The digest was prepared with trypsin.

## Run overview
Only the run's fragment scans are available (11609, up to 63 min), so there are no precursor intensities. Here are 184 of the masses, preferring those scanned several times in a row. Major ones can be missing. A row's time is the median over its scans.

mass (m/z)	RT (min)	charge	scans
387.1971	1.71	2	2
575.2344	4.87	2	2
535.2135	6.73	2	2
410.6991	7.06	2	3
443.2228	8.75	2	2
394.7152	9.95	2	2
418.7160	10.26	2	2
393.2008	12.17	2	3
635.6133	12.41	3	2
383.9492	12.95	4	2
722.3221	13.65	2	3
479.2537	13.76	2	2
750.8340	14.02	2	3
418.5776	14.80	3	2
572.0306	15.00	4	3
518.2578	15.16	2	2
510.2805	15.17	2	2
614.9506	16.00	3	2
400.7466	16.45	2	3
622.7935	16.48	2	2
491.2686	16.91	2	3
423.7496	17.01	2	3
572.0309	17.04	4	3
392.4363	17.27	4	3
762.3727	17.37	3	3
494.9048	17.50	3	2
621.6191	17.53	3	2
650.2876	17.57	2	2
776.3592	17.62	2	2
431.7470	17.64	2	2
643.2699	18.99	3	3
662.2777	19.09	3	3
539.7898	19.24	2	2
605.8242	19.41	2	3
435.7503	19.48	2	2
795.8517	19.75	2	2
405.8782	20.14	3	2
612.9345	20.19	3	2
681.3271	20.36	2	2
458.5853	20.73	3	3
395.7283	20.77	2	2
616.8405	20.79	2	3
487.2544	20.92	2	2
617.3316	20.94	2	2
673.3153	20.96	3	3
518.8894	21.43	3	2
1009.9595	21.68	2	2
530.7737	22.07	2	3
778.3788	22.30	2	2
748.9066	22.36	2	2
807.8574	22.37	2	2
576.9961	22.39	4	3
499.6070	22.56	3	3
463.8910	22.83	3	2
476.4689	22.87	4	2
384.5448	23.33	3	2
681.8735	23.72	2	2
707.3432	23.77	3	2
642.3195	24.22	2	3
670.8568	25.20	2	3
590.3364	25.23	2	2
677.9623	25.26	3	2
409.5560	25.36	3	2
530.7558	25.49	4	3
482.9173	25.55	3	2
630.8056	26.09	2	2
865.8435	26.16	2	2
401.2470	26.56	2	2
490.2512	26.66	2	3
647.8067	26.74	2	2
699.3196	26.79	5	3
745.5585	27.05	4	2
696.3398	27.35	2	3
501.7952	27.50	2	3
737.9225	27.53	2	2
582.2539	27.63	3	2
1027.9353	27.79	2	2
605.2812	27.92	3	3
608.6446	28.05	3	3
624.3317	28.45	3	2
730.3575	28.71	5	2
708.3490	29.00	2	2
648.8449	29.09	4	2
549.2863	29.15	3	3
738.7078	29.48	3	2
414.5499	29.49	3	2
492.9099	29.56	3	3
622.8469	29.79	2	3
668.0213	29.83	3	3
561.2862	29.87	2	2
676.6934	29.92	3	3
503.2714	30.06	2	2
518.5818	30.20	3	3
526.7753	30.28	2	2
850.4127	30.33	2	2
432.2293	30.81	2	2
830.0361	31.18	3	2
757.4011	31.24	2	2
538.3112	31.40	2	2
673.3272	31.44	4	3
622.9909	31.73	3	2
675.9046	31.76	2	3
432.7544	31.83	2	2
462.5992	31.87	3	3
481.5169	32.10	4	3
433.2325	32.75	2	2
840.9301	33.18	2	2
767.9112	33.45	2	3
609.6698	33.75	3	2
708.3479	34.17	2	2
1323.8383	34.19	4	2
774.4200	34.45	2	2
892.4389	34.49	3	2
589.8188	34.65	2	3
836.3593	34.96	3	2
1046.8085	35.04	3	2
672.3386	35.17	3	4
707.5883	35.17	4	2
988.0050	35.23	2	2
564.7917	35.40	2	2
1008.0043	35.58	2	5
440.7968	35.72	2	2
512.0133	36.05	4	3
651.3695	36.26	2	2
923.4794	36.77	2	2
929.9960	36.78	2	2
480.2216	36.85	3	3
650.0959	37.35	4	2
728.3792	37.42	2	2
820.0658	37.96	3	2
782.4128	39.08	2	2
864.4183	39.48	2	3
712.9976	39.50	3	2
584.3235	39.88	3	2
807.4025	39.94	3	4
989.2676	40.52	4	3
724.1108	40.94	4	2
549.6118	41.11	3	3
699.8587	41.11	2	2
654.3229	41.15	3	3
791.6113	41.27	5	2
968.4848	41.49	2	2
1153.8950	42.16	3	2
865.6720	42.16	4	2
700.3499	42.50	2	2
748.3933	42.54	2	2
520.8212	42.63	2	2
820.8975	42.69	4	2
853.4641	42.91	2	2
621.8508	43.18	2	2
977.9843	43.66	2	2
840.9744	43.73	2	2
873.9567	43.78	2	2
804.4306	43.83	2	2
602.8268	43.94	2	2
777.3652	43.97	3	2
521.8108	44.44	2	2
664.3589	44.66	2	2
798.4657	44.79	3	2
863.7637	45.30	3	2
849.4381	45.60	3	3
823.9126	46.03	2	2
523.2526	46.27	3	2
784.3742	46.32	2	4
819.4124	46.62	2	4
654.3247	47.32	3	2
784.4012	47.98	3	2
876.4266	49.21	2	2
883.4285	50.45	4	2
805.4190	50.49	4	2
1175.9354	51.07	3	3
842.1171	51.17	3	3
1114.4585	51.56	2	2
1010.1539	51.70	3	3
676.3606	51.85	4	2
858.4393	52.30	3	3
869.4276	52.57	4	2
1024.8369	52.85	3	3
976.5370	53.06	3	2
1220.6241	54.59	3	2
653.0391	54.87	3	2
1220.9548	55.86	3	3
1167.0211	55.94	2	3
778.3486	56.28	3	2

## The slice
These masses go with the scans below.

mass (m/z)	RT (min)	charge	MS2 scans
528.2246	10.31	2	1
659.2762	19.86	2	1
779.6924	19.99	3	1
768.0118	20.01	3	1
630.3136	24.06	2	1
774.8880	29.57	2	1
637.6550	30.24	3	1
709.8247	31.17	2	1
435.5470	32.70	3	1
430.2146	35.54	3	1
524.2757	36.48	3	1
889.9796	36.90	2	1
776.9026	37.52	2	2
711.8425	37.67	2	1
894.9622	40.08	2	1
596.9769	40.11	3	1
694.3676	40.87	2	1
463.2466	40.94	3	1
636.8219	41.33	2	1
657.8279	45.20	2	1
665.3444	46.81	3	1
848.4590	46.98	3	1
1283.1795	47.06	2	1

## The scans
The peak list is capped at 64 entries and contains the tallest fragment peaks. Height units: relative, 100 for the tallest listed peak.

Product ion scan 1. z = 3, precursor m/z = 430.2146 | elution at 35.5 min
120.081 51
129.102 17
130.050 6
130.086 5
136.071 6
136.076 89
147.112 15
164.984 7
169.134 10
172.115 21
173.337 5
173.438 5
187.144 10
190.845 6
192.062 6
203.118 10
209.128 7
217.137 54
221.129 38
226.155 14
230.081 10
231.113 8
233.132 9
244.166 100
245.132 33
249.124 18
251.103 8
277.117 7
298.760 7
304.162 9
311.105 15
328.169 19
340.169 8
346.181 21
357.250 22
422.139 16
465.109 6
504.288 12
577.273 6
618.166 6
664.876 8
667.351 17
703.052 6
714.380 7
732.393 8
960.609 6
Candidate sequences:
#1 MLTFEYM[Oxidation]IPK	0.99
Fragment ions: y1 +K = 147.112, y2 +P = 244.166, y3 +I = 357.250, y4 +M[Oxidation] = 504.288, y5 +Y = 667.351, b2 +ML = 245.132, b3 +T = 346.181, y1-H2O = 129.102, y1-NH3 = 130.086, y2-H2O = 226.155, y6-CH4SO = 732.393, b3-H2O = 328.169, a2 = 217.137, internal-TF-CO = 221.129, internal-TF-H2O = 231.113, internal-TF = 249.124, internal-FE = 277.117, internal-YM[Oxidation] = 311.105, imm(F) = 120.081, imm(Y) = 136.076

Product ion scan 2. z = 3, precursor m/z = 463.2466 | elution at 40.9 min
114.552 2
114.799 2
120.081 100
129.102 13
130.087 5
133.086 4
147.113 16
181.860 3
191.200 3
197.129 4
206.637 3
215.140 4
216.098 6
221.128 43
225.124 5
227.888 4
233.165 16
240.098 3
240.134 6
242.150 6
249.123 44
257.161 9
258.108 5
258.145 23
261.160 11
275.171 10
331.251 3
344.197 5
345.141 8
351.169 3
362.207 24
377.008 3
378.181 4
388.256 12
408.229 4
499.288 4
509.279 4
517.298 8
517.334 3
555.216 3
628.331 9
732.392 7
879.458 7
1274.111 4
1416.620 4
Candidate sequences:
#1 TFLFFSQEIQK	0.99
Fragment ions: y1 +K = 147.113, y2 +Q = 275.171, y3 +I = 388.256, y4 +E = 517.298, y6 +SQ = 732.392, y7 +F = 879.458, b2 +TF = 249.123, b3 +L = 362.207, b4 +F = 509.279, y1-H2O = 129.102, y1-NH3 = 130.087, y2-H2O = 257.161, y2-NH3 = 258.145, y4-H2O = 499.288, y5-NH3 = 628.331, b3-H2O = 344.197, a2 = 221.128, internal-SQ = 216.098, internal-FL-CO = 233.165, internal-QE-H2O = 240.098, internal-IQ = 242.150, internal-QE = 258.108, internal-FL = 261.160, internal-SQE = 345.141, internal-FLF = 408.229, imm(F) = 120.081

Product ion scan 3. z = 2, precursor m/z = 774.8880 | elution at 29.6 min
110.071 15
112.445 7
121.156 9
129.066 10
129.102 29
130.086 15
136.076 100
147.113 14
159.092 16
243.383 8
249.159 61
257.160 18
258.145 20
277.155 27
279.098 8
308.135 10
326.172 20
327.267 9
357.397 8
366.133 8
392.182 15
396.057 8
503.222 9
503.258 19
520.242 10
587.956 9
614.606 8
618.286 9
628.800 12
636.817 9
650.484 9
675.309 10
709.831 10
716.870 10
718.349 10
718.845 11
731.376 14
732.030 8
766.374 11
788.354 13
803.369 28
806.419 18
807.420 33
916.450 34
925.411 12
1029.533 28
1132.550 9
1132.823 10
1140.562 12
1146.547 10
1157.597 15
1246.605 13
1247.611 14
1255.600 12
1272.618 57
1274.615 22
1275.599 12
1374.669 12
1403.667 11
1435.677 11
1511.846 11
Candidate sequences: unassigned

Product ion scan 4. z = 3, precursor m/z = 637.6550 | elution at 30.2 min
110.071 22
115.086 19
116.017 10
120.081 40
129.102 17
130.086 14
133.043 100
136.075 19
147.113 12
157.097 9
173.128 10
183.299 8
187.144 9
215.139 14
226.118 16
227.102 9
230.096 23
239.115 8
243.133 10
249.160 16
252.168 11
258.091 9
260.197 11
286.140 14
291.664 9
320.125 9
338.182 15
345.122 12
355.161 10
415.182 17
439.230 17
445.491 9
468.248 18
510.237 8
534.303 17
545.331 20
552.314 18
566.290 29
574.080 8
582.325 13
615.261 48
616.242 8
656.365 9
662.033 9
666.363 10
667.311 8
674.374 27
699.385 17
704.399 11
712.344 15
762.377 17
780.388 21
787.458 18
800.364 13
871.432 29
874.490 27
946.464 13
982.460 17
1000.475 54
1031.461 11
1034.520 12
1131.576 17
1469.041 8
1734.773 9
Candidate sequences:
#1 LPEAGPQSPC[Carbamidomethyl]SLEGVEIK	0.99
Fragment ions: y1 +K = 147.113, y2 +I = 260.197, y5 +GVE = 545.331, y6 +E = 674.374, y7 +L = 787.458, y8 +S = 874.490, y9 +C[Carbamidomethyl] = 1034.520, y10 +P = 1131.576, y10(2+) = 566.290, b5 = 468.248, b8 +PQS = 780.388, y1-H2O = 129.102, y1-NH3 = 130.086, y6-H2O = 656.365, b8-H2O = 762.377, internal-AGP = 226.118, internal-EGV = 286.140, internal-SPC[Carbamidomethyl] = 345.122, internal-PEAG = 355.161, internal-EGVE = 415.182, imm(C(cam)) = 133.043

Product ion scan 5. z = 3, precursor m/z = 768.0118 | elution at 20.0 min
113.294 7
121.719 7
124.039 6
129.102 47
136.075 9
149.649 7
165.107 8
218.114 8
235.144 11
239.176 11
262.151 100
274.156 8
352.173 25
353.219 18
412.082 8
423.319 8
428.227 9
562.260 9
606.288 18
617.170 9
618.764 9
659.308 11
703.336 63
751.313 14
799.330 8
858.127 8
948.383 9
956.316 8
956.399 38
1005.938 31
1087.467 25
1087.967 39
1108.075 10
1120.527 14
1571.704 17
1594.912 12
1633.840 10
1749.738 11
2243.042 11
Candidate sequences:
#1 KYVYNYEAESSSGVPGTADSR with a sodium ion in place of a proton (+21.982 Da); the site is not settled	0.40
#2 anything else	0.60
Fragment ions: y2 +SR = 262.151, y6 = 606.288, y7 +P = 703.336, y7(2+) = 352.173, y12 = 1120.527, y18(2+) = 956.399, y19(2+) +V = 1005.938, y20(2+) +Y = 1087.467, b2-H2O = 274.156, imm(Y) = 136.075, y20(2+) iso1 = 1087.967

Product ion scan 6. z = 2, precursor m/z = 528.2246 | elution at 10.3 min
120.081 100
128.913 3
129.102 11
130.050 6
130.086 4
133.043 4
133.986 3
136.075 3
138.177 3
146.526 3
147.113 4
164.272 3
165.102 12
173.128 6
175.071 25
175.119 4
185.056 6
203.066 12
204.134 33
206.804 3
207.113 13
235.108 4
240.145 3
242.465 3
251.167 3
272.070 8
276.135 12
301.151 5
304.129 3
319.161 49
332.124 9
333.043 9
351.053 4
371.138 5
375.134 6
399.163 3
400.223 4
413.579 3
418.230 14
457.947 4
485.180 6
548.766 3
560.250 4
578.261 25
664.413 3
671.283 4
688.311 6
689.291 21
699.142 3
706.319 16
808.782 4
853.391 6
Candidate sequences:
#1 DSFQC[Carbamidomethyl]VN[Deamidated]GK	0.99
Fragment ions: y1 +K = 147.113, y2 +G = 204.134, y3 +N[Deamidated] = 319.161, y4 +V = 418.230, y5 +C[Carbamidomethyl] = 578.261, y6 +Q = 706.319, y7 +F = 853.391, b2 +DS = 203.066, y1-H2O = 129.102, y1-NH3 = 130.086, y3-H2O = 301.151, y6-NH3 = 689.291, b2-H2O = 185.056, b3-H2O = 332.124, a2 = 175.071, internal-SF-CO = 207.113, internal-SF = 235.108, internal-FQ = 276.135, internal-C[Carbamidomethyl]VN[Deamidated] = 375.134, imm(F) = 120.081, imm(C(cam)) = 133.043

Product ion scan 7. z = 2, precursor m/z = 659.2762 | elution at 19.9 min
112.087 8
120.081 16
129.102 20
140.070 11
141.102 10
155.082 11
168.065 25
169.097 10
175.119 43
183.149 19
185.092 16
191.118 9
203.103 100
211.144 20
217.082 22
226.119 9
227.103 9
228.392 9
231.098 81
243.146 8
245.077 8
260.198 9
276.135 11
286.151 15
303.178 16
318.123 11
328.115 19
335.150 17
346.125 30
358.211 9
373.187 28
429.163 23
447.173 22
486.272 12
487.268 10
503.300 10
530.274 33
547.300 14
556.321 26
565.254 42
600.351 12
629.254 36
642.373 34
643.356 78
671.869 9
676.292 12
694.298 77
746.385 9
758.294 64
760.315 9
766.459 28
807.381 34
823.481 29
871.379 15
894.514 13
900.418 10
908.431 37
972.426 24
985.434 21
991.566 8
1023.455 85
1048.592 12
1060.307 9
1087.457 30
Candidate sequences:
#1 TEDTIEFM[Oxidation]C[Carbamidomethyl]R	0.99
Fragment ions: y1 +R = 175.119, y2 +C[Carbamidomethyl] = 335.150, y4 +FM[Oxidation] = 629.254, y5 +E = 758.294, y6 +I = 871.379, y7 +T = 972.426, y8 +D = 1087.457, b2 +TE = 231.098, b3 +D = 346.125, b4 +T = 447.173, y4-CH4SO = 565.254, y5-CH4SO = 694.298, y6-CH4SO = 807.381, y7-CH4SO = 908.431, y8-CH4SO = 1023.455, b3-H2O = 328.115, b4-H2O = 429.163, a2 = 203.103, imm(R-NH3) = 112.087, imm(F) = 120.081

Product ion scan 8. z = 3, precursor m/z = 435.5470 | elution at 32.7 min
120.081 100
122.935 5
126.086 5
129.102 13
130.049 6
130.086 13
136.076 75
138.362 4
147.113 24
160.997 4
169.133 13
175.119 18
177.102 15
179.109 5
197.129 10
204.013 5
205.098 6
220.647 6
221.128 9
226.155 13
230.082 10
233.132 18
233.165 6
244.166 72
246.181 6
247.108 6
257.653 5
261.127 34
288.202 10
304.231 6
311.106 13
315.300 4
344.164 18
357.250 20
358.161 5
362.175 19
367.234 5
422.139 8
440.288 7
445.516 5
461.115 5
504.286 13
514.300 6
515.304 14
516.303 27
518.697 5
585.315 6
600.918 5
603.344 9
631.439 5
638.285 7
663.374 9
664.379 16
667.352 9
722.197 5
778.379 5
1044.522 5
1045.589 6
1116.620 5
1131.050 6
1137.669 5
Compared with scan 1, the neutral mass is about 16.00 Da heavier. Recurring here: that scan's y1, y2, y3, y4 and y5. Moved by the same mass: that scan's b2 to 261.127, b3 to 362.175.
Candidate sequences:
#1 M[Oxidation]LTFEYM[Oxidation]IPK	0.99
Fragment ions: y1 +K = 147.113, y2 +P = 244.166, y3 +I = 357.250, y4 +M[Oxidation] = 504.286, y5 +Y = 667.352, b2 +M[Oxidation]L = 261.127, b3 +T = 362.175, b5 +FE = 638.285, y1-H2O = 129.102, y1-NH3 = 130.086, y2-H2O = 226.155, y4-CH4SO = 440.288, y6-H2O = 778.379, b2-CH4SO = 197.129, b3-H2O = 344.164, a2 = 233.132, internal-YM[Oxidation] = 311.106, imm(F) = 120.081, imm(Y) = 136.076

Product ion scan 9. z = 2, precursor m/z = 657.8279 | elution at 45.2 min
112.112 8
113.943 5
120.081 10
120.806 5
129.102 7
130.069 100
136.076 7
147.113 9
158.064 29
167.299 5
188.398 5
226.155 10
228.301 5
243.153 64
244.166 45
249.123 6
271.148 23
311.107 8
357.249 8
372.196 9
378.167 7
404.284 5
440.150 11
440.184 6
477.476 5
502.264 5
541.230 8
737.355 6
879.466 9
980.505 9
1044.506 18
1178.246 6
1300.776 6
Compared with scan 8, the neutral mass is about 10.02 Da heavier. Recurring here: scan 8's y1, y2 and y3. Shifted by that mass: that scan's b2 to 271.148, b3 to 372.196.
Candidate sequences:
#1 [Delta:H(2)C(2)]-MLTFEYM[Oxidation]IPK	0.90
Fragment ions: y1 +K = 147.113, y2 +P = 244.166, y3 +I = 357.249, y8 = 1044.506, b1 +[Delta:H(2)C(2)]-M = 158.064, b2 +L = 271.148, b3 +T = 372.196, y1-H2O = 129.102, y2-H2O = 226.155, y7-CH4SO = 879.466, y8-CH4SO = 980.505, a1 = 130.069, a2 = 243.153, internal-TF = 249.123, internal-YM[Oxidation] = 311.107, internal-TFE = 378.167, internal-EYM[Oxidation] = 440.150, internal-FEY = 440.184, internal-TFEY = 541.230, imm(F) = 120.081, imm(Y) = 136.076

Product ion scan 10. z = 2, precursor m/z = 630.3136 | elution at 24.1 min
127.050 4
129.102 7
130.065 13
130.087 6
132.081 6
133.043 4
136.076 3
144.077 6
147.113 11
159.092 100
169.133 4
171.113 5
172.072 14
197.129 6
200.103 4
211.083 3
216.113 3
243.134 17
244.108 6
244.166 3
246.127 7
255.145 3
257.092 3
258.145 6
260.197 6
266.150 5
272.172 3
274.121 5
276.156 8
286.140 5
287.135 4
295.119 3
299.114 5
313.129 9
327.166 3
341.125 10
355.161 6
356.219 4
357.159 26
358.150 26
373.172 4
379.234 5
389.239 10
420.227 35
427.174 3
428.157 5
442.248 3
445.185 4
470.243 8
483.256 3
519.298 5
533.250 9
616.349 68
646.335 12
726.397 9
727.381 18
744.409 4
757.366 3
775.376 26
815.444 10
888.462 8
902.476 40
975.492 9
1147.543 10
Candidate sequences:
#1 NGWSAQPVC[Carbamidomethyl]IK	0.99
Fragment ions: y1 +K = 147.113, y2 +I = 260.197, y3 +C[Carbamidomethyl] = 420.227, y4 +V = 519.298, y5 +P = 616.349, y6 +Q = 744.409, y7 +A = 815.444, y8 +S = 902.476, b2 +NG = 172.072, b3 +W = 358.150, b4 +S = 445.185, y1-H2O = 129.102, y1-NH3 = 130.087, y6-NH3 = 727.381, b3-NH3 = 341.125, b4-H2O = 427.174, b4-NH3 = 428.157, a2 = 144.077, internal-PV-CO = 169.133, internal-PV = 197.129, internal-AQ = 200.103, internal-GW-CO = 216.113, internal-GW = 244.108, internal-WS = 274.121, internal-SAQ = 287.135, internal-PVC[Carbamidomethyl] = 357.159, internal-PVC[Carbamidomethyl]I = 470.243, imm(C(cam)) = 133.043, imm(W) = 159.092

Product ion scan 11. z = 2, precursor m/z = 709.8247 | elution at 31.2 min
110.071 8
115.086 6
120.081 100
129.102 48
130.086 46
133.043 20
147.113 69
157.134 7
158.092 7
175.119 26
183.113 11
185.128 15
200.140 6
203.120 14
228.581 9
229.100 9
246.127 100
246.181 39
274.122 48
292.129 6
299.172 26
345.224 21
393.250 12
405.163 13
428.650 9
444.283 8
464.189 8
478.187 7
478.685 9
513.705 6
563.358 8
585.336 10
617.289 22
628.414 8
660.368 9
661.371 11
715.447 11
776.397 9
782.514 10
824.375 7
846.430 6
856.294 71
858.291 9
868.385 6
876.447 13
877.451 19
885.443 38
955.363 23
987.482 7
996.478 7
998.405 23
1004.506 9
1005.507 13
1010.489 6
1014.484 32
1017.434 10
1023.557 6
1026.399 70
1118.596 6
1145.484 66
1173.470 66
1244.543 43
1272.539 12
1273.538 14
Candidate sequences:
#1 C[Carbamidomethyl]LMEGAGDVAFVK + a sodium ion in place of a proton (+21.982 Da) (site open)	0.90
Fragment ions: y1 +K = 147.113, y2 +V = 246.181, y3 +F = 393.250, y5 +VA = 563.358, y9 = 885.443, y10 +E = 1014.484, b2 +C[Carbamidomethyl]L = 274.122, b3 +M = 405.163, b8 = 856.294, b9 +V = 955.363, b10 +A = 1026.399, b11 +F = 1173.470, b12 +V = 1272.539, y1-H2O = 129.102, y1-NH3 = 130.086, y10-H2O = 996.478, a1 = 133.043, a2 = 246.127, a10 = 998.405, a12 = 1244.543, imm(F) = 120.081, b12 iso1 = 1273.538

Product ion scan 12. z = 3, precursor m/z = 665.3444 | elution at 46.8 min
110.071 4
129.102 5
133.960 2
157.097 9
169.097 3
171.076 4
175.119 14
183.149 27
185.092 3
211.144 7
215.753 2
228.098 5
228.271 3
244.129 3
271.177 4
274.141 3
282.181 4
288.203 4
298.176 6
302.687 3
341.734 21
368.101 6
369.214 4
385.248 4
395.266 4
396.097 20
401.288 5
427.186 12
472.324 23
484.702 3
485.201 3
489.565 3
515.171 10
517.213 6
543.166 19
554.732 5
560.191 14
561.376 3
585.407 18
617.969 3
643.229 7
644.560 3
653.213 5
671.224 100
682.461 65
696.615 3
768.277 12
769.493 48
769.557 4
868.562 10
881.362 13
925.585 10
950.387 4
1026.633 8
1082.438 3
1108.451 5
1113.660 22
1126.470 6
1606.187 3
Candidate sequences:
#1 C[Pyro-carbamidomethyl]DHFQPISTGVSPLALIR	0.70
#2 anything else	0.30
Fragment ions: y1 +R = 175.119, y2 +I = 288.203, y3 +L = 401.288, y4 +A = 472.324, y5 +L = 585.407, y6 +P = 682.461, y6(2+) = 341.734, y7 +S = 769.493, y7(2+) = 385.248, y8 +V = 868.562, y9 +G = 925.585, y10 +T = 1026.633, y11 +S = 1113.660, b3 +C[Pyro-carbamidomethyl]DH = 396.097, b4 +F = 543.166, b5 +Q = 671.224, b6 +P = 768.277, b7 +I = 881.362, b8(2+) +S = 484.702, b10 +TG = 1126.470, y2-NH3 = 271.177, b5-H2O = 653.213, b8-H2O = 950.387, b10-H2O = 1108.451, b10-H2O(2+) = 554.732, a3 = 368.101, a4 = 515.171, a5 = 643.229, internal-GV-CO = 129.102, internal-GV = 157.097, internal-PI-CO = 183.149, internal-SP = 185.092, internal-PI = 211.144, internal-GVS = 244.129, internal-PLA = 282.181, internal-PIS = 298.176, internal-SPLA = 369.214, internal-PLAL = 395.266, imm(H) = 110.071

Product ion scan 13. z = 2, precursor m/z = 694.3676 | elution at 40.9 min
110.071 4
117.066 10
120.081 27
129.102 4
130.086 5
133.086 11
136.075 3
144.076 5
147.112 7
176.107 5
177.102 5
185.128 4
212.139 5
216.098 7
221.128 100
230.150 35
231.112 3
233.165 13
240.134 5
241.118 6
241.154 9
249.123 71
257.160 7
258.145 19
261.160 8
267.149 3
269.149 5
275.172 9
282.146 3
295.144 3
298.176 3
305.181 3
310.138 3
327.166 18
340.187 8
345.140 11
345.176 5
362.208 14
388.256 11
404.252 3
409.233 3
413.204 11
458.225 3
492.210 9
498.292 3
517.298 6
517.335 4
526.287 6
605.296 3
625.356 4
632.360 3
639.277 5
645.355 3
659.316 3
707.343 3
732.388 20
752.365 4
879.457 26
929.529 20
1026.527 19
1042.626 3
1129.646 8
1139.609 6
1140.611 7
Same neutral mass as scan 2, in a different charge state and at about the same time. Shared peaks include that scan's b2, b3, y1, y2, y3, y4, y6 and y7.
Candidate sequences:
#1 TFLFFSQEIQK	0.99
Fragment ions: y1 +K = 147.112, y2 +Q = 275.172, y3 +I = 388.256, y4 +E = 517.298, y5 +Q = 645.355, y6 +S = 732.388, y7 +F = 879.457, y8 +F = 1026.527, y9 +L = 1139.609, b2 +TF = 249.123, b3 +L = 362.208, y1-H2O = 129.102, y1-NH3 = 130.086, y2-H2O = 257.160, y2-NH3 = 258.145, b2-H2O = 231.112, a2 = 221.128, internal-SQ = 216.098, internal-FL-CO = 233.165, internal-FL = 261.160, internal-FF-CO = 267.149, internal-FF = 295.144, internal-SQE = 345.140, internal-SQEI = 458.225, internal-FSQE = 492.210, imm(F) = 120.081, y9 iso1 = 1140.611

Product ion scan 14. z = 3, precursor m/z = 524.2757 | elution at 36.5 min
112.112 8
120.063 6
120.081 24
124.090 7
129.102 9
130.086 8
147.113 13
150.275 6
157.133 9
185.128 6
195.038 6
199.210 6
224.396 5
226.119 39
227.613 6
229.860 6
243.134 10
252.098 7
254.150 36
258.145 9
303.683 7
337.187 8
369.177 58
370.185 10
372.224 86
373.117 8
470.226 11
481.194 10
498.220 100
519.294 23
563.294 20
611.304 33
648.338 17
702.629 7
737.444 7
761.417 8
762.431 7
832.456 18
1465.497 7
Candidate sequences:
#1 [Delta:H(2)C(2)]-INDEIQALEFPQK	0.90
Fragment ions: y1 +K = 147.113, y3 +PQ = 372.224, y4 +F = 519.294, y5 +E = 648.338, y6 +L = 761.417, y7 +A = 832.456, b2 +[Delta:H(2)C(2)]-IN = 254.150, b3 +D = 369.177, b4 +E = 498.220, b5 +I = 611.304, y1-H2O = 129.102, y1-NH3 = 130.086, y2-NH3 = 258.145, b4-NH3 = 481.194, a1 = 112.112, a4 = 470.226, internal-AL-CO = 157.133, internal-AL = 185.128, internal-PQ = 226.119, internal-EI = 243.134, imm(F) = 120.081

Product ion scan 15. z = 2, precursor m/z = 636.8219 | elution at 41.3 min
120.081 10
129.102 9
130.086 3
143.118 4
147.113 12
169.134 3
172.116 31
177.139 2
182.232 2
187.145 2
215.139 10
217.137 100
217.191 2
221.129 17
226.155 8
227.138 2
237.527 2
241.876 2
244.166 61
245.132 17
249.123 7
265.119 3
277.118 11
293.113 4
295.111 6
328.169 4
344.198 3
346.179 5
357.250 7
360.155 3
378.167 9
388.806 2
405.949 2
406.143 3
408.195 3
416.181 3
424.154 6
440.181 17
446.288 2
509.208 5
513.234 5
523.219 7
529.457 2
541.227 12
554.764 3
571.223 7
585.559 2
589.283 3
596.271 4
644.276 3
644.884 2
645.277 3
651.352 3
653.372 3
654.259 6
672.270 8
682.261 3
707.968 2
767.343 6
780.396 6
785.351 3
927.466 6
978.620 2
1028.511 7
Relative to scan 1, the neutral mass is about 15.99 Da lighter. Recurring here: that scan's b2, b3, y1, y2 and y3. Moved by the same mass: that scan's y5 to 651.352.
Candidate sequences:
#1 MLTFEYMIPK	0.99
Fragment ions: y1 +K = 147.113, y2 +P = 244.166, y3 +I = 357.250, y5 +YM = 651.352, y6 +E = 780.396, y7 +F = 927.466, y8 +T = 1028.511, b2 +ML = 245.132, b3 +T = 346.179, b6 +FEY = 785.351, y1-H2O = 129.102, y1-NH3 = 130.086, y2-H2O = 226.155, y2-NH3 = 227.138, b3-H2O = 328.169, b6-H2O = 767.343, a2 = 217.137, internal-LT-CO = 187.145, internal-LT = 215.139, internal-TF-CO = 221.129, internal-TF = 249.123, internal-EY-CO = 265.119, internal-FE = 277.118, internal-EY = 293.113, internal-YM = 295.111, internal-TFE-H2O = 360.155, internal-TFE = 378.167, internal-EYM-H2O = 406.143, internal-YMI = 408.195, internal-EYM = 424.154, internal-FEY = 440.181, internal-TFEY = 541.227, internal-FEYM = 571.223, imm(F) = 120.081

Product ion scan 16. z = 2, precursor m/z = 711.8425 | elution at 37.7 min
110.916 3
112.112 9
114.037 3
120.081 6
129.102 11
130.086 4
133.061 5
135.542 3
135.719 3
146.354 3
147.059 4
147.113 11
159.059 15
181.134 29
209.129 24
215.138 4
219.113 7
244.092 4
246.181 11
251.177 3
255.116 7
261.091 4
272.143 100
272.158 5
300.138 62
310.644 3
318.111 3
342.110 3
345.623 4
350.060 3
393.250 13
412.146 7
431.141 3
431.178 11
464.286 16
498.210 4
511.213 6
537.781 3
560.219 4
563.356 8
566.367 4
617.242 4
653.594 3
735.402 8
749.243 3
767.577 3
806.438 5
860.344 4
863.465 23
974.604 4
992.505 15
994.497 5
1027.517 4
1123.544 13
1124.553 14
Relative to scan 11, this peptide measures about 4.04 Da heavier. Shared peaks include that scan's y1, y2, y3 and y5.
Candidate sequences:
#1 [Delta:H(2)C(2)]-C[Carbamidomethyl]LMEGAGDVAFVK	0.85
#2 anything else	0.15
Fragment ions: y1 +K = 147.113, y2 +V = 246.181, y3 +F = 393.250, y4 +A = 464.286, y5 +V = 563.356, y7 +GD = 735.402, y8 +A = 806.438, y9 +G = 863.465, y10 +E = 992.505, y11 +M = 1123.544, b2 +[Delta:H(2)C(2)]-C[Carbamidomethyl]L = 300.138, b3 +M = 431.178, b4 +E = 560.219, b5 +G = 617.242, y1-H2O = 129.102, y1-NH3 = 130.086, a1 = 159.059, a2 = 272.143, internal-AF = 219.113, internal-AGD = 244.092, internal-ME = 261.091, internal-MEG = 318.111, imm(F) = 120.081, y11 iso1 = 1124.553

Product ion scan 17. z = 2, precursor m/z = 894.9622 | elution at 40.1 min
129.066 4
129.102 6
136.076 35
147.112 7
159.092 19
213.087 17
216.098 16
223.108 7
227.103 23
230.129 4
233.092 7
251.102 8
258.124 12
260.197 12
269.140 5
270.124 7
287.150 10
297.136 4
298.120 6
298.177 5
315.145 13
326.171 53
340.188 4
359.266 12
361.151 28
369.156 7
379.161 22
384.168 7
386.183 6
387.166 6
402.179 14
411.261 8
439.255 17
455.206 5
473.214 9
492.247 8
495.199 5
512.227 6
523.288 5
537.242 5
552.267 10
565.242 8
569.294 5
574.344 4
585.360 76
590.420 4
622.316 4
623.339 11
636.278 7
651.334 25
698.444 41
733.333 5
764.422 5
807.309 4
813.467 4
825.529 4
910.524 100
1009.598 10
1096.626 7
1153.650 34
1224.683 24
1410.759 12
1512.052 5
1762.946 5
Candidate sequences:
#1 YSQWAGSVPDLPEVIK	0.99
Fragment ions: y1 +K = 147.112, y2 +I = 260.197, y3 +V = 359.266, y5 +PE = 585.360, y6 +L = 698.444, y7 +D = 813.467, y8 +P = 910.524, y9 +V = 1009.598, y10 +S = 1096.626, y11 +G = 1153.650, y12 +A = 1224.683, y13 +W = 1410.759, b2 +YS = 251.102, b3 +Q = 379.161, b4 +W = 565.242, b5 +A = 636.278, y1-H2O = 129.102, b2-H2O = 233.092, b3-H2O = 361.151, a2 = 223.108, a4 = 537.242, internal-AG = 129.066, internal-PD = 213.087, internal-SQ = 216.098, internal-PE = 227.103, internal-WA-CO = 230.129, internal-WA = 258.124, internal-QW-CO = 287.150, internal-QW = 315.145, internal-PDL = 326.171, internal-LPE = 340.188, internal-SQW-H2O = 384.168, internal-QWA = 386.183, internal-SQW = 402.179, internal-LPEV = 439.255, internal-SQWA = 473.214, internal-PDLPE = 552.267, internal-PDLPEV = 651.334, imm(Y) = 136.076, imm(W) = 159.092

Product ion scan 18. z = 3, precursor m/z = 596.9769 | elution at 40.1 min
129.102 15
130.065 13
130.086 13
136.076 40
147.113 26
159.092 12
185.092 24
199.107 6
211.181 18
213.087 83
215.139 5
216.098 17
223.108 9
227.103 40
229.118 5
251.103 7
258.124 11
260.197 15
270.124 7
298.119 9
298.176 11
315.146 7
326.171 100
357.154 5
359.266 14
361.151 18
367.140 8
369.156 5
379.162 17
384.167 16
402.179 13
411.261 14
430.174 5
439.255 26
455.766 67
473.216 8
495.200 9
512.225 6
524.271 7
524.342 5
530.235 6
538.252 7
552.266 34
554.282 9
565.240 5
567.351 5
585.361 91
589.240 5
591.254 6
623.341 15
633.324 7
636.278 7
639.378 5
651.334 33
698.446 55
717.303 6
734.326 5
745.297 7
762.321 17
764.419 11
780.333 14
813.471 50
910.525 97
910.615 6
The same neutral mass as scan 17, at another charge and at about the same time. The peaks in common include that scan's b5, y1, y2, y3, y5, y6, y7 and y8.
Candidate sequences:
#1 YSQWAGSVPDLPEVIK	0.99
Fragment ions: y1 +K = 147.113, y2 +I = 260.197, y3 +V = 359.266, y5 +PE = 585.361, y6 +L = 698.446, y7 +D = 813.471, y8 +P = 910.525, y8(2+) = 455.766, b2 +YS = 251.103, b3 +Q = 379.162, b4 +W = 565.240, b5 +A = 636.278, b7 +GS = 780.333, y1-H2O = 129.102, y1-NH3 = 130.086, y5-H2O = 567.351, b3-H2O = 361.151, b7-H2O = 762.321, a2 = 223.108, internal-PD-CO = 185.092, internal-PE-CO = 199.107, internal-PD = 213.087, internal-SQ = 216.098, internal-PE = 227.103, internal-DL = 229.118, internal-WA = 258.124, internal-QW = 315.146, internal-PDL = 326.171, internal-SQW-H2O = 384.167, internal-SQW = 402.179, internal-LPEV = 439.255, internal-SQWA = 473.216, internal-PDLPE = 552.266, internal-PDLPEV = 651.334, imm(Y) = 136.076, imm(W) = 159.092

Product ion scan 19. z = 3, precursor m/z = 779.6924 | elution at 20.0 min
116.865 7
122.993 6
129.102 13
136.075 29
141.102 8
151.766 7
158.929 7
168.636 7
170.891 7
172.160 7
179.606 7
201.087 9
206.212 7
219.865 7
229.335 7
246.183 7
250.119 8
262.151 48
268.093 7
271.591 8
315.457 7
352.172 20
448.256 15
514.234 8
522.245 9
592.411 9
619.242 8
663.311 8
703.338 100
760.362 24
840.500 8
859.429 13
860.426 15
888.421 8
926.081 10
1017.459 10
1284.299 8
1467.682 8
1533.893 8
Candidate sequences: unassigned

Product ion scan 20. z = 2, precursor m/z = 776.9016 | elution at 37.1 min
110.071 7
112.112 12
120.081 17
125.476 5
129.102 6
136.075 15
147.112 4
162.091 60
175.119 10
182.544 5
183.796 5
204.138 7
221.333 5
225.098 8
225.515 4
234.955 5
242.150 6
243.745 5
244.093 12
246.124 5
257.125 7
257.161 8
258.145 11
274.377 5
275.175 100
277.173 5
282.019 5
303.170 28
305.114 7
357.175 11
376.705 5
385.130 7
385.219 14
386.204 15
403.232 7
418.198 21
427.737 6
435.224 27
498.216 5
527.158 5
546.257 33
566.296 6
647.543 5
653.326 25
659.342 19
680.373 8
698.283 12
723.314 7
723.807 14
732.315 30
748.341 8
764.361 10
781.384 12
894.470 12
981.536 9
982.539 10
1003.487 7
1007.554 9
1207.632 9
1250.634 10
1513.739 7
Candidate sequences:
#1 [Delta:H(2)C(2)]-LYDQLLQSYQQK	0.90
Fragment ions: y1 +K = 147.112, y2 +Q = 275.175, y3 +Q = 403.232, y4 +Y = 566.296, y5 +S = 653.326, y6 +Q = 781.384, y7 +L = 894.470, y8 +L = 1007.554, y10 +DQ = 1250.634, b2 +[Delta:H(2)C(2)]-LY = 303.170, b3 +D = 418.198, b4 +Q = 546.257, b5 +L = 659.342, y1-H2O = 129.102, y2-H2O = 257.161, y2-NH3 = 258.145, y3-H2O = 385.219, y3-NH3 = 386.204, y6-NH3 = 764.361, a1 = 112.112, internal-QL = 242.150, internal-DQ = 244.093, internal-QQ = 257.125, internal-DQL = 357.175, imm(Y) = 136.075

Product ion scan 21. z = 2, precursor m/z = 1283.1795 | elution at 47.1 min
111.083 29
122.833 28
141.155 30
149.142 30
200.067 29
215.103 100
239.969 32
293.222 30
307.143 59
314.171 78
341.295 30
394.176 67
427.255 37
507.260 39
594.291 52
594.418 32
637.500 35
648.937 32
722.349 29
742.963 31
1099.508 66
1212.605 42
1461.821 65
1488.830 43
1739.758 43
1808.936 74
Candidate sequences:
#1 DVVLTQTPLSLSVIPGETVSISC[Carbamidomethyl]K and a sodium ion in place of a proton (+21.982 Da), position not fixed by the fragments	0.40
#2 anything else	0.60
Fragment ions: y2 +C[Carbamidomethyl]K = 307.143, y3 +S = 394.176, y4 +I = 507.260, y5 +S = 594.291, y10 = 1099.508, y17 = 1808.936, b2 +DV = 215.103, b3 +V = 314.171, b4 +L = 427.255

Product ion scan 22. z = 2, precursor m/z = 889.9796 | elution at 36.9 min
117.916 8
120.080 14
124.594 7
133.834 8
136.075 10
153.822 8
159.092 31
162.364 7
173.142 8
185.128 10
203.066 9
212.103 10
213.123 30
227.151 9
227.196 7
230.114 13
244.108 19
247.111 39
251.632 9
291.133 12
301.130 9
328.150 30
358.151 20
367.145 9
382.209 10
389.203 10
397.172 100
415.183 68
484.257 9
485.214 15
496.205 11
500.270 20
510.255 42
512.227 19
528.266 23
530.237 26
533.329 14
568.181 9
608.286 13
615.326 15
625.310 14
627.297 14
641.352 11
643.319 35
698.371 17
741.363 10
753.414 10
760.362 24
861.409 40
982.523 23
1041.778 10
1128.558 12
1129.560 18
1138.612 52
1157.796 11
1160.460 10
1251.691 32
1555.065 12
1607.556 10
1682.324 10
Candidate sequences:
#1 [Delta:H(2)C(2)]-VSDSLIGVTQGYSVTVK	0.90
Fragment ions: y5 = 533.329, y7 +GY = 753.414, y9 +TQ = 982.523, y11 +GV = 1138.612, y12 +I = 1251.691, b2 +[Delta:H(2)C(2)]-VS = 213.123, b3 +D = 328.150, b4 +S = 415.183, b5 +L = 528.266, b6 +I = 641.352, b7 +G = 698.371, b4-H2O = 397.172, b5-H2O = 510.255, a2 = 185.128, a5 = 500.270, internal-SD = 203.066, internal-TQ-H2O = 212.103, internal-TQ = 230.114, imm(Y) = 136.075

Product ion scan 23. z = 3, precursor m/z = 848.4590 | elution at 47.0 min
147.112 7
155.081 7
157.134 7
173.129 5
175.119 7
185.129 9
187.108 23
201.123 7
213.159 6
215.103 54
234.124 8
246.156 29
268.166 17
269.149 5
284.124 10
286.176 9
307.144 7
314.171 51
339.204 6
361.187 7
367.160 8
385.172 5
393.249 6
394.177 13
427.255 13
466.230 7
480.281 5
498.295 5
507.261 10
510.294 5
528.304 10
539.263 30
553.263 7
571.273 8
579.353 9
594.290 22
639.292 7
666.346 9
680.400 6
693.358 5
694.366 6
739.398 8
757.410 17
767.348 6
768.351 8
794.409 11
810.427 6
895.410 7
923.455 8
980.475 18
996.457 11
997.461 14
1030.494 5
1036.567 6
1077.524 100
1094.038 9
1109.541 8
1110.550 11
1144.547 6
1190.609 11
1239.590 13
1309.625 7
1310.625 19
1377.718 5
Candidate sequences:
#1 DVVLTQTPLSLSVIPGETVSISC[Carbamidomethyl]K	0.99
Fragment ions: y1 +K = 147.112, y2 +C[Carbamidomethyl] = 307.144, y3 +S = 394.177, y4 +I = 507.261, y5 +S = 594.290, y6 +V = 693.358, y7 +T = 794.409, y8 +E = 923.455, y9 +G = 980.475, y10 +P = 1077.524, y10(2+) = 539.263, y11 +I = 1190.609, b2 +DV = 215.103, b3 +V = 314.171, b4 +L = 427.255, b5 +T = 528.304, b7 +QT = 757.410, b5-H2O = 510.294, b7-H2O = 739.398, b10-H2O = 1036.567, a2 = 187.108, a3 = 286.176, internal-PG = 155.081, internal-LS-CO = 173.129, internal-LS = 201.123, internal-VL = 213.159, internal-IPG = 268.166, internal-PGE = 284.124, internal-PGET = 385.172, internal-PLSLS = 498.295, internal-PGETVS = 571.273
Further peaks fit a co-eluting peptide: ALTVAELTQQMFDAR/2 at m/z 847.43, with y1 = 175.119, b2 = 185.129, y2 = 246.156, y5 = 639.292, y6 = 767.348, y7 = 895.410, y8 = 996.457, y9 = 1109.541, y11 = 1309.625

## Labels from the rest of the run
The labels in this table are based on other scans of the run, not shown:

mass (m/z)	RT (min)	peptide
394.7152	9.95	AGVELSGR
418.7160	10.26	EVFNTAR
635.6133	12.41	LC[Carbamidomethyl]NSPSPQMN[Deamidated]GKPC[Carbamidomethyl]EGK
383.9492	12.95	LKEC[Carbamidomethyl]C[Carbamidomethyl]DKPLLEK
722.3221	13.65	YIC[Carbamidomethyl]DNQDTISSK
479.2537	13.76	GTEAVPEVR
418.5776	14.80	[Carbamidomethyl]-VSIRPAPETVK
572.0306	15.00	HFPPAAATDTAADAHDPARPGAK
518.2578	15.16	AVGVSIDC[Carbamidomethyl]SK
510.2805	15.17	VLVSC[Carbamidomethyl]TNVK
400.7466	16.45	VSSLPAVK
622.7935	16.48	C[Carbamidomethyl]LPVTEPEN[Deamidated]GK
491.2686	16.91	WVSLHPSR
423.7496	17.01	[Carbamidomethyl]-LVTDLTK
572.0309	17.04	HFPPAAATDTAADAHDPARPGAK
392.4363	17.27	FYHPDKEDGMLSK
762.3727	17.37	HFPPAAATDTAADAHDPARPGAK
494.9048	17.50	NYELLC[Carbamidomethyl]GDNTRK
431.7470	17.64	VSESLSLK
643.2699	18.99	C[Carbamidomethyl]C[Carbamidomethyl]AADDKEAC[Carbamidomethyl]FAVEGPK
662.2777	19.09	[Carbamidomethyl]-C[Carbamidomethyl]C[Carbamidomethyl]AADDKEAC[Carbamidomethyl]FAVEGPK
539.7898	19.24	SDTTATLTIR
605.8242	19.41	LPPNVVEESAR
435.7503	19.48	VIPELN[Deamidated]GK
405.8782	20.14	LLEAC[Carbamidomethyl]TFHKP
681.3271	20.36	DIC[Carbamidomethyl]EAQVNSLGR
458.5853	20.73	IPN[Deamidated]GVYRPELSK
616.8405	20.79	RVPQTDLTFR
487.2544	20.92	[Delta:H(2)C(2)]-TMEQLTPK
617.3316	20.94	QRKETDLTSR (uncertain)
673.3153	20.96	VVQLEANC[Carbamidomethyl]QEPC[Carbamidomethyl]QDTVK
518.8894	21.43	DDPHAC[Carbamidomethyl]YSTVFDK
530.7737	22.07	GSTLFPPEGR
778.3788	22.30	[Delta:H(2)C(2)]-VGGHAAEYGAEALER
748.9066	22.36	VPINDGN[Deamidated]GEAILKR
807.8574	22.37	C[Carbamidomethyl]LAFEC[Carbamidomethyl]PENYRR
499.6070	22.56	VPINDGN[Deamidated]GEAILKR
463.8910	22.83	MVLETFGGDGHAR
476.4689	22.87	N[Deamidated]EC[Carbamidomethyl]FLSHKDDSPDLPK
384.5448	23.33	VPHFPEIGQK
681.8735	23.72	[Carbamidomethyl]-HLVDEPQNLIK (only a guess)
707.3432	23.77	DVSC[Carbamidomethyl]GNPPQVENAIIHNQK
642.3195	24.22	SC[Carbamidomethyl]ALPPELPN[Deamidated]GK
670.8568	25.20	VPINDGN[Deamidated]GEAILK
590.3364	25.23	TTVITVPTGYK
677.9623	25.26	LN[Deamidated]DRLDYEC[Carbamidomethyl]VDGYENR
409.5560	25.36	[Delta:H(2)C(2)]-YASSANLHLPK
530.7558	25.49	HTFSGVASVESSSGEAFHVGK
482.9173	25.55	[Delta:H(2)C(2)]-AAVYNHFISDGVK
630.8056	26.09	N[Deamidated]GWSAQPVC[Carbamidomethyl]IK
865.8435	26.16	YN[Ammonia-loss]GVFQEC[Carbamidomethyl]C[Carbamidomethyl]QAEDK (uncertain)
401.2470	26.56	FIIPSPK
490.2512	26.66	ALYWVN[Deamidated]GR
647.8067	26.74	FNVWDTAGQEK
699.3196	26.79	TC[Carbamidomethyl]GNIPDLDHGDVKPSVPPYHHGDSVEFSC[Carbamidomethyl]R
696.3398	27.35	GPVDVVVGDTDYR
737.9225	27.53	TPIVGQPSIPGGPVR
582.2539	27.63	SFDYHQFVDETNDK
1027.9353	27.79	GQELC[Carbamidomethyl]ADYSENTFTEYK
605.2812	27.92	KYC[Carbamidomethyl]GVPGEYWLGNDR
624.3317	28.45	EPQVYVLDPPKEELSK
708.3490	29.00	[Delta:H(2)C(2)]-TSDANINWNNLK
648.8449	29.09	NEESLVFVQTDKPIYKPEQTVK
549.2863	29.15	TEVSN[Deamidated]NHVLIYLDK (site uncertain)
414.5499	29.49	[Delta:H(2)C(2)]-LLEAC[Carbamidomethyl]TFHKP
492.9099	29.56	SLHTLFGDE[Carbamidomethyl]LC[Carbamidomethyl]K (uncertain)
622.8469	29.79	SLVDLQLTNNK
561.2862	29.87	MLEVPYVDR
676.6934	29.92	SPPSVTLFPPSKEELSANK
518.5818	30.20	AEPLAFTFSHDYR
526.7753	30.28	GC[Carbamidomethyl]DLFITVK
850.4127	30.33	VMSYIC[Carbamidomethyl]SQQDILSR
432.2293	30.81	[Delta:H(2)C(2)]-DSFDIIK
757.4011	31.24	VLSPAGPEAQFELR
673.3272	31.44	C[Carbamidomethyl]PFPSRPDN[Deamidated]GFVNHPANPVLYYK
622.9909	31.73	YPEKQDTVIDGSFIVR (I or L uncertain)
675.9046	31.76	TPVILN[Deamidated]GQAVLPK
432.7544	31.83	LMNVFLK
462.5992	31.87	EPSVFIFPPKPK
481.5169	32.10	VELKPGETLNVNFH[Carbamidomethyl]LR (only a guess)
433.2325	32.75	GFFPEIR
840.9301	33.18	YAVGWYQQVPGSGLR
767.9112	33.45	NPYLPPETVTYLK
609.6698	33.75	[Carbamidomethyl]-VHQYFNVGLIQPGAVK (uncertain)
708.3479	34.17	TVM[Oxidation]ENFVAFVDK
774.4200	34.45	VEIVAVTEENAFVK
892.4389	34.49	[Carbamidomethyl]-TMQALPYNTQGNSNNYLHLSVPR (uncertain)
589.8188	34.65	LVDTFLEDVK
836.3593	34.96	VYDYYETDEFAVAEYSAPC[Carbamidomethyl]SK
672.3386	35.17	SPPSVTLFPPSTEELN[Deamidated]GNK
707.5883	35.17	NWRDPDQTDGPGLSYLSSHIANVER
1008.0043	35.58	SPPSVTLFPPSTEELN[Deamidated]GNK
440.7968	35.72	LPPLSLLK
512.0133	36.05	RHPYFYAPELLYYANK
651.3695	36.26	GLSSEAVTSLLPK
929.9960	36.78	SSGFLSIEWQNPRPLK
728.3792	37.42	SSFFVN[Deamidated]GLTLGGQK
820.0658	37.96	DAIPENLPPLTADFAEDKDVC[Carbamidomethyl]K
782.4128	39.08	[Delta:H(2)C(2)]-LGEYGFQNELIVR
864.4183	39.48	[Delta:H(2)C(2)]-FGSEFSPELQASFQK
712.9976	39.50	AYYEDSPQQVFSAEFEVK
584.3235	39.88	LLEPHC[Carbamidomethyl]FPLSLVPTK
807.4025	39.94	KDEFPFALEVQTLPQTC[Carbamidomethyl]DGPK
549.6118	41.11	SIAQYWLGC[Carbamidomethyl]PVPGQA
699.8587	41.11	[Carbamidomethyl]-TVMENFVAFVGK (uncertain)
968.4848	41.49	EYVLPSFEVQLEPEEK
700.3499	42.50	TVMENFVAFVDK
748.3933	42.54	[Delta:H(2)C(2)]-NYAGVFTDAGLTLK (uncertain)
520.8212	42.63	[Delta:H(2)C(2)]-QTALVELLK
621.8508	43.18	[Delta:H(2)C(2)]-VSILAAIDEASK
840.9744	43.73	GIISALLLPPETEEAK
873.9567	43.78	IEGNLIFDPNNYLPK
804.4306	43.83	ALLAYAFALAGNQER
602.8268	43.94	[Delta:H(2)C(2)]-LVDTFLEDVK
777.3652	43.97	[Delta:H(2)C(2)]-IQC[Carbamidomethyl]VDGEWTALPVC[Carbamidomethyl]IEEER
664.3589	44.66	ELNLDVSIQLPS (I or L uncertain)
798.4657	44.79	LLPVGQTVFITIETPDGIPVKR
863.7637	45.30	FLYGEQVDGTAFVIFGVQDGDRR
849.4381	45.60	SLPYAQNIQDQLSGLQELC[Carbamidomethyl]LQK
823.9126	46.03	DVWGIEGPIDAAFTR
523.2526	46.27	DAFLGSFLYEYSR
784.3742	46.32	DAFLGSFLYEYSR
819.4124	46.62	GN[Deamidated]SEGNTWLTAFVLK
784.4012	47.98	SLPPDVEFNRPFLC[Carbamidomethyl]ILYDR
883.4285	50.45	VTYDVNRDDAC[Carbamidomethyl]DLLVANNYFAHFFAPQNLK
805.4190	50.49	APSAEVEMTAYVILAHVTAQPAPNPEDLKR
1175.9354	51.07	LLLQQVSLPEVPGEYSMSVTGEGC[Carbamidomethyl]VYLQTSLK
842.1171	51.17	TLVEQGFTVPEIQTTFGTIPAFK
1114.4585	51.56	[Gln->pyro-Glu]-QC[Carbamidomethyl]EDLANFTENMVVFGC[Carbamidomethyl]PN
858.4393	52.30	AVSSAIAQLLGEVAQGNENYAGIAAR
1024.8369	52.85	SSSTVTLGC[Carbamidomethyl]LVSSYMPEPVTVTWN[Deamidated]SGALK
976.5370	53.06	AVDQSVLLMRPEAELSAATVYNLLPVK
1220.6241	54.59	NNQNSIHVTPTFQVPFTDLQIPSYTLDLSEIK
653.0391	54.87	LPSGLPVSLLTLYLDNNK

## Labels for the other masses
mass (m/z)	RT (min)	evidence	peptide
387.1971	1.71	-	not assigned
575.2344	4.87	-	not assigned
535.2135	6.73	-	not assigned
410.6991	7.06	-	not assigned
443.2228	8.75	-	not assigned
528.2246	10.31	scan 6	DSFQC[Carbamidomethyl]VN[Deamidated]GK
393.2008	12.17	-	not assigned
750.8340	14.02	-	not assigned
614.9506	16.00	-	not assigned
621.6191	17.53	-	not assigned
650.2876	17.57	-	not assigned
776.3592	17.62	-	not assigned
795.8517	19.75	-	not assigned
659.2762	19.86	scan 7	TEDTIEFM[Oxidation]C[Carbamidomethyl]R
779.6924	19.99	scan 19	not assigned
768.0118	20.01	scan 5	KYVYNYEAESSSGVPGTADSR + a sodium ion in place of a proton (+21.982 Da) (site open) (only a guess)
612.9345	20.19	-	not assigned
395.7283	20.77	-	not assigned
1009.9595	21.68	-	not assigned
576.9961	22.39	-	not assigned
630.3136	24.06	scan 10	NGWSAQPVC[Carbamidomethyl]IK
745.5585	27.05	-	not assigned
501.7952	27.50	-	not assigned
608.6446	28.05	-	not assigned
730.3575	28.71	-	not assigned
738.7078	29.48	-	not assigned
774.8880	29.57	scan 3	not assigned
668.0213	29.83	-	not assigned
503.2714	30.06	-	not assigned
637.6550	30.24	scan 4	LPEAGPQSPC[Carbamidomethyl]SLEGVEIK
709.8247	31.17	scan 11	C[Carbamidomethyl]LMEGAGDVAFVK plus a sodium ion in place of a proton (+21.982 Da), site not determined
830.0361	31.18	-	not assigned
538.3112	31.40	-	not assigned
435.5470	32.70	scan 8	M[Oxidation]LTFEYM[Oxidation]IPK
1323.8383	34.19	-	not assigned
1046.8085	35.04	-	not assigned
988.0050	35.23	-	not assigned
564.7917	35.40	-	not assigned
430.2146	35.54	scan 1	MLTFEYM[Oxidation]IPK
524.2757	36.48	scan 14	[Delta:H(2)C(2)]-INDEIQALEFPQK
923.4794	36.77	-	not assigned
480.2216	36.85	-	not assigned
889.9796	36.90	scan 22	[Delta:H(2)C(2)]-VSDSLIGVTQGYSVTVK
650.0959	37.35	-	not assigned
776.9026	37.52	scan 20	[Delta:H(2)C(2)]-LYDQLLQSYQQK
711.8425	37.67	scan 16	[Delta:H(2)C(2)]-C[Carbamidomethyl]LMEGAGDVAFVK
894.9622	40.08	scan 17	YSQWAGSVPDLPEVIK
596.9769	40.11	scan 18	YSQWAGSVPDLPEVIK
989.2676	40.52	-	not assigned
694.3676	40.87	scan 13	TFLFFSQEIQK
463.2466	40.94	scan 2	TFLFFSQEIQK
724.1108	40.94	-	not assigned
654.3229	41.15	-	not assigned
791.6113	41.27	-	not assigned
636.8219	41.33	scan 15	MLTFEYMIPK
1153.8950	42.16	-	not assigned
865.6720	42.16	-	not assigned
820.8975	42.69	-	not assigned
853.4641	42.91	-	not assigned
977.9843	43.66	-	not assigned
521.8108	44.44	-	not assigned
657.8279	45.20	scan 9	[Delta:H(2)C(2)]-MLTFEYM[Oxidation]IPK
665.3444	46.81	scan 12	C[Pyro-carbamidomethyl]DHFQPISTGVSPLALIR (uncertain)
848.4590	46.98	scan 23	DVVLTQTPLSLSVIPGETVSISC[Carbamidomethyl]K
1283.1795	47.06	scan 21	DVVLTQTPLSLSVIPGETVSISC[Carbamidomethyl]K with a sodium ion in place of a proton (+21.982 Da) (unlocalised) (only a guess)
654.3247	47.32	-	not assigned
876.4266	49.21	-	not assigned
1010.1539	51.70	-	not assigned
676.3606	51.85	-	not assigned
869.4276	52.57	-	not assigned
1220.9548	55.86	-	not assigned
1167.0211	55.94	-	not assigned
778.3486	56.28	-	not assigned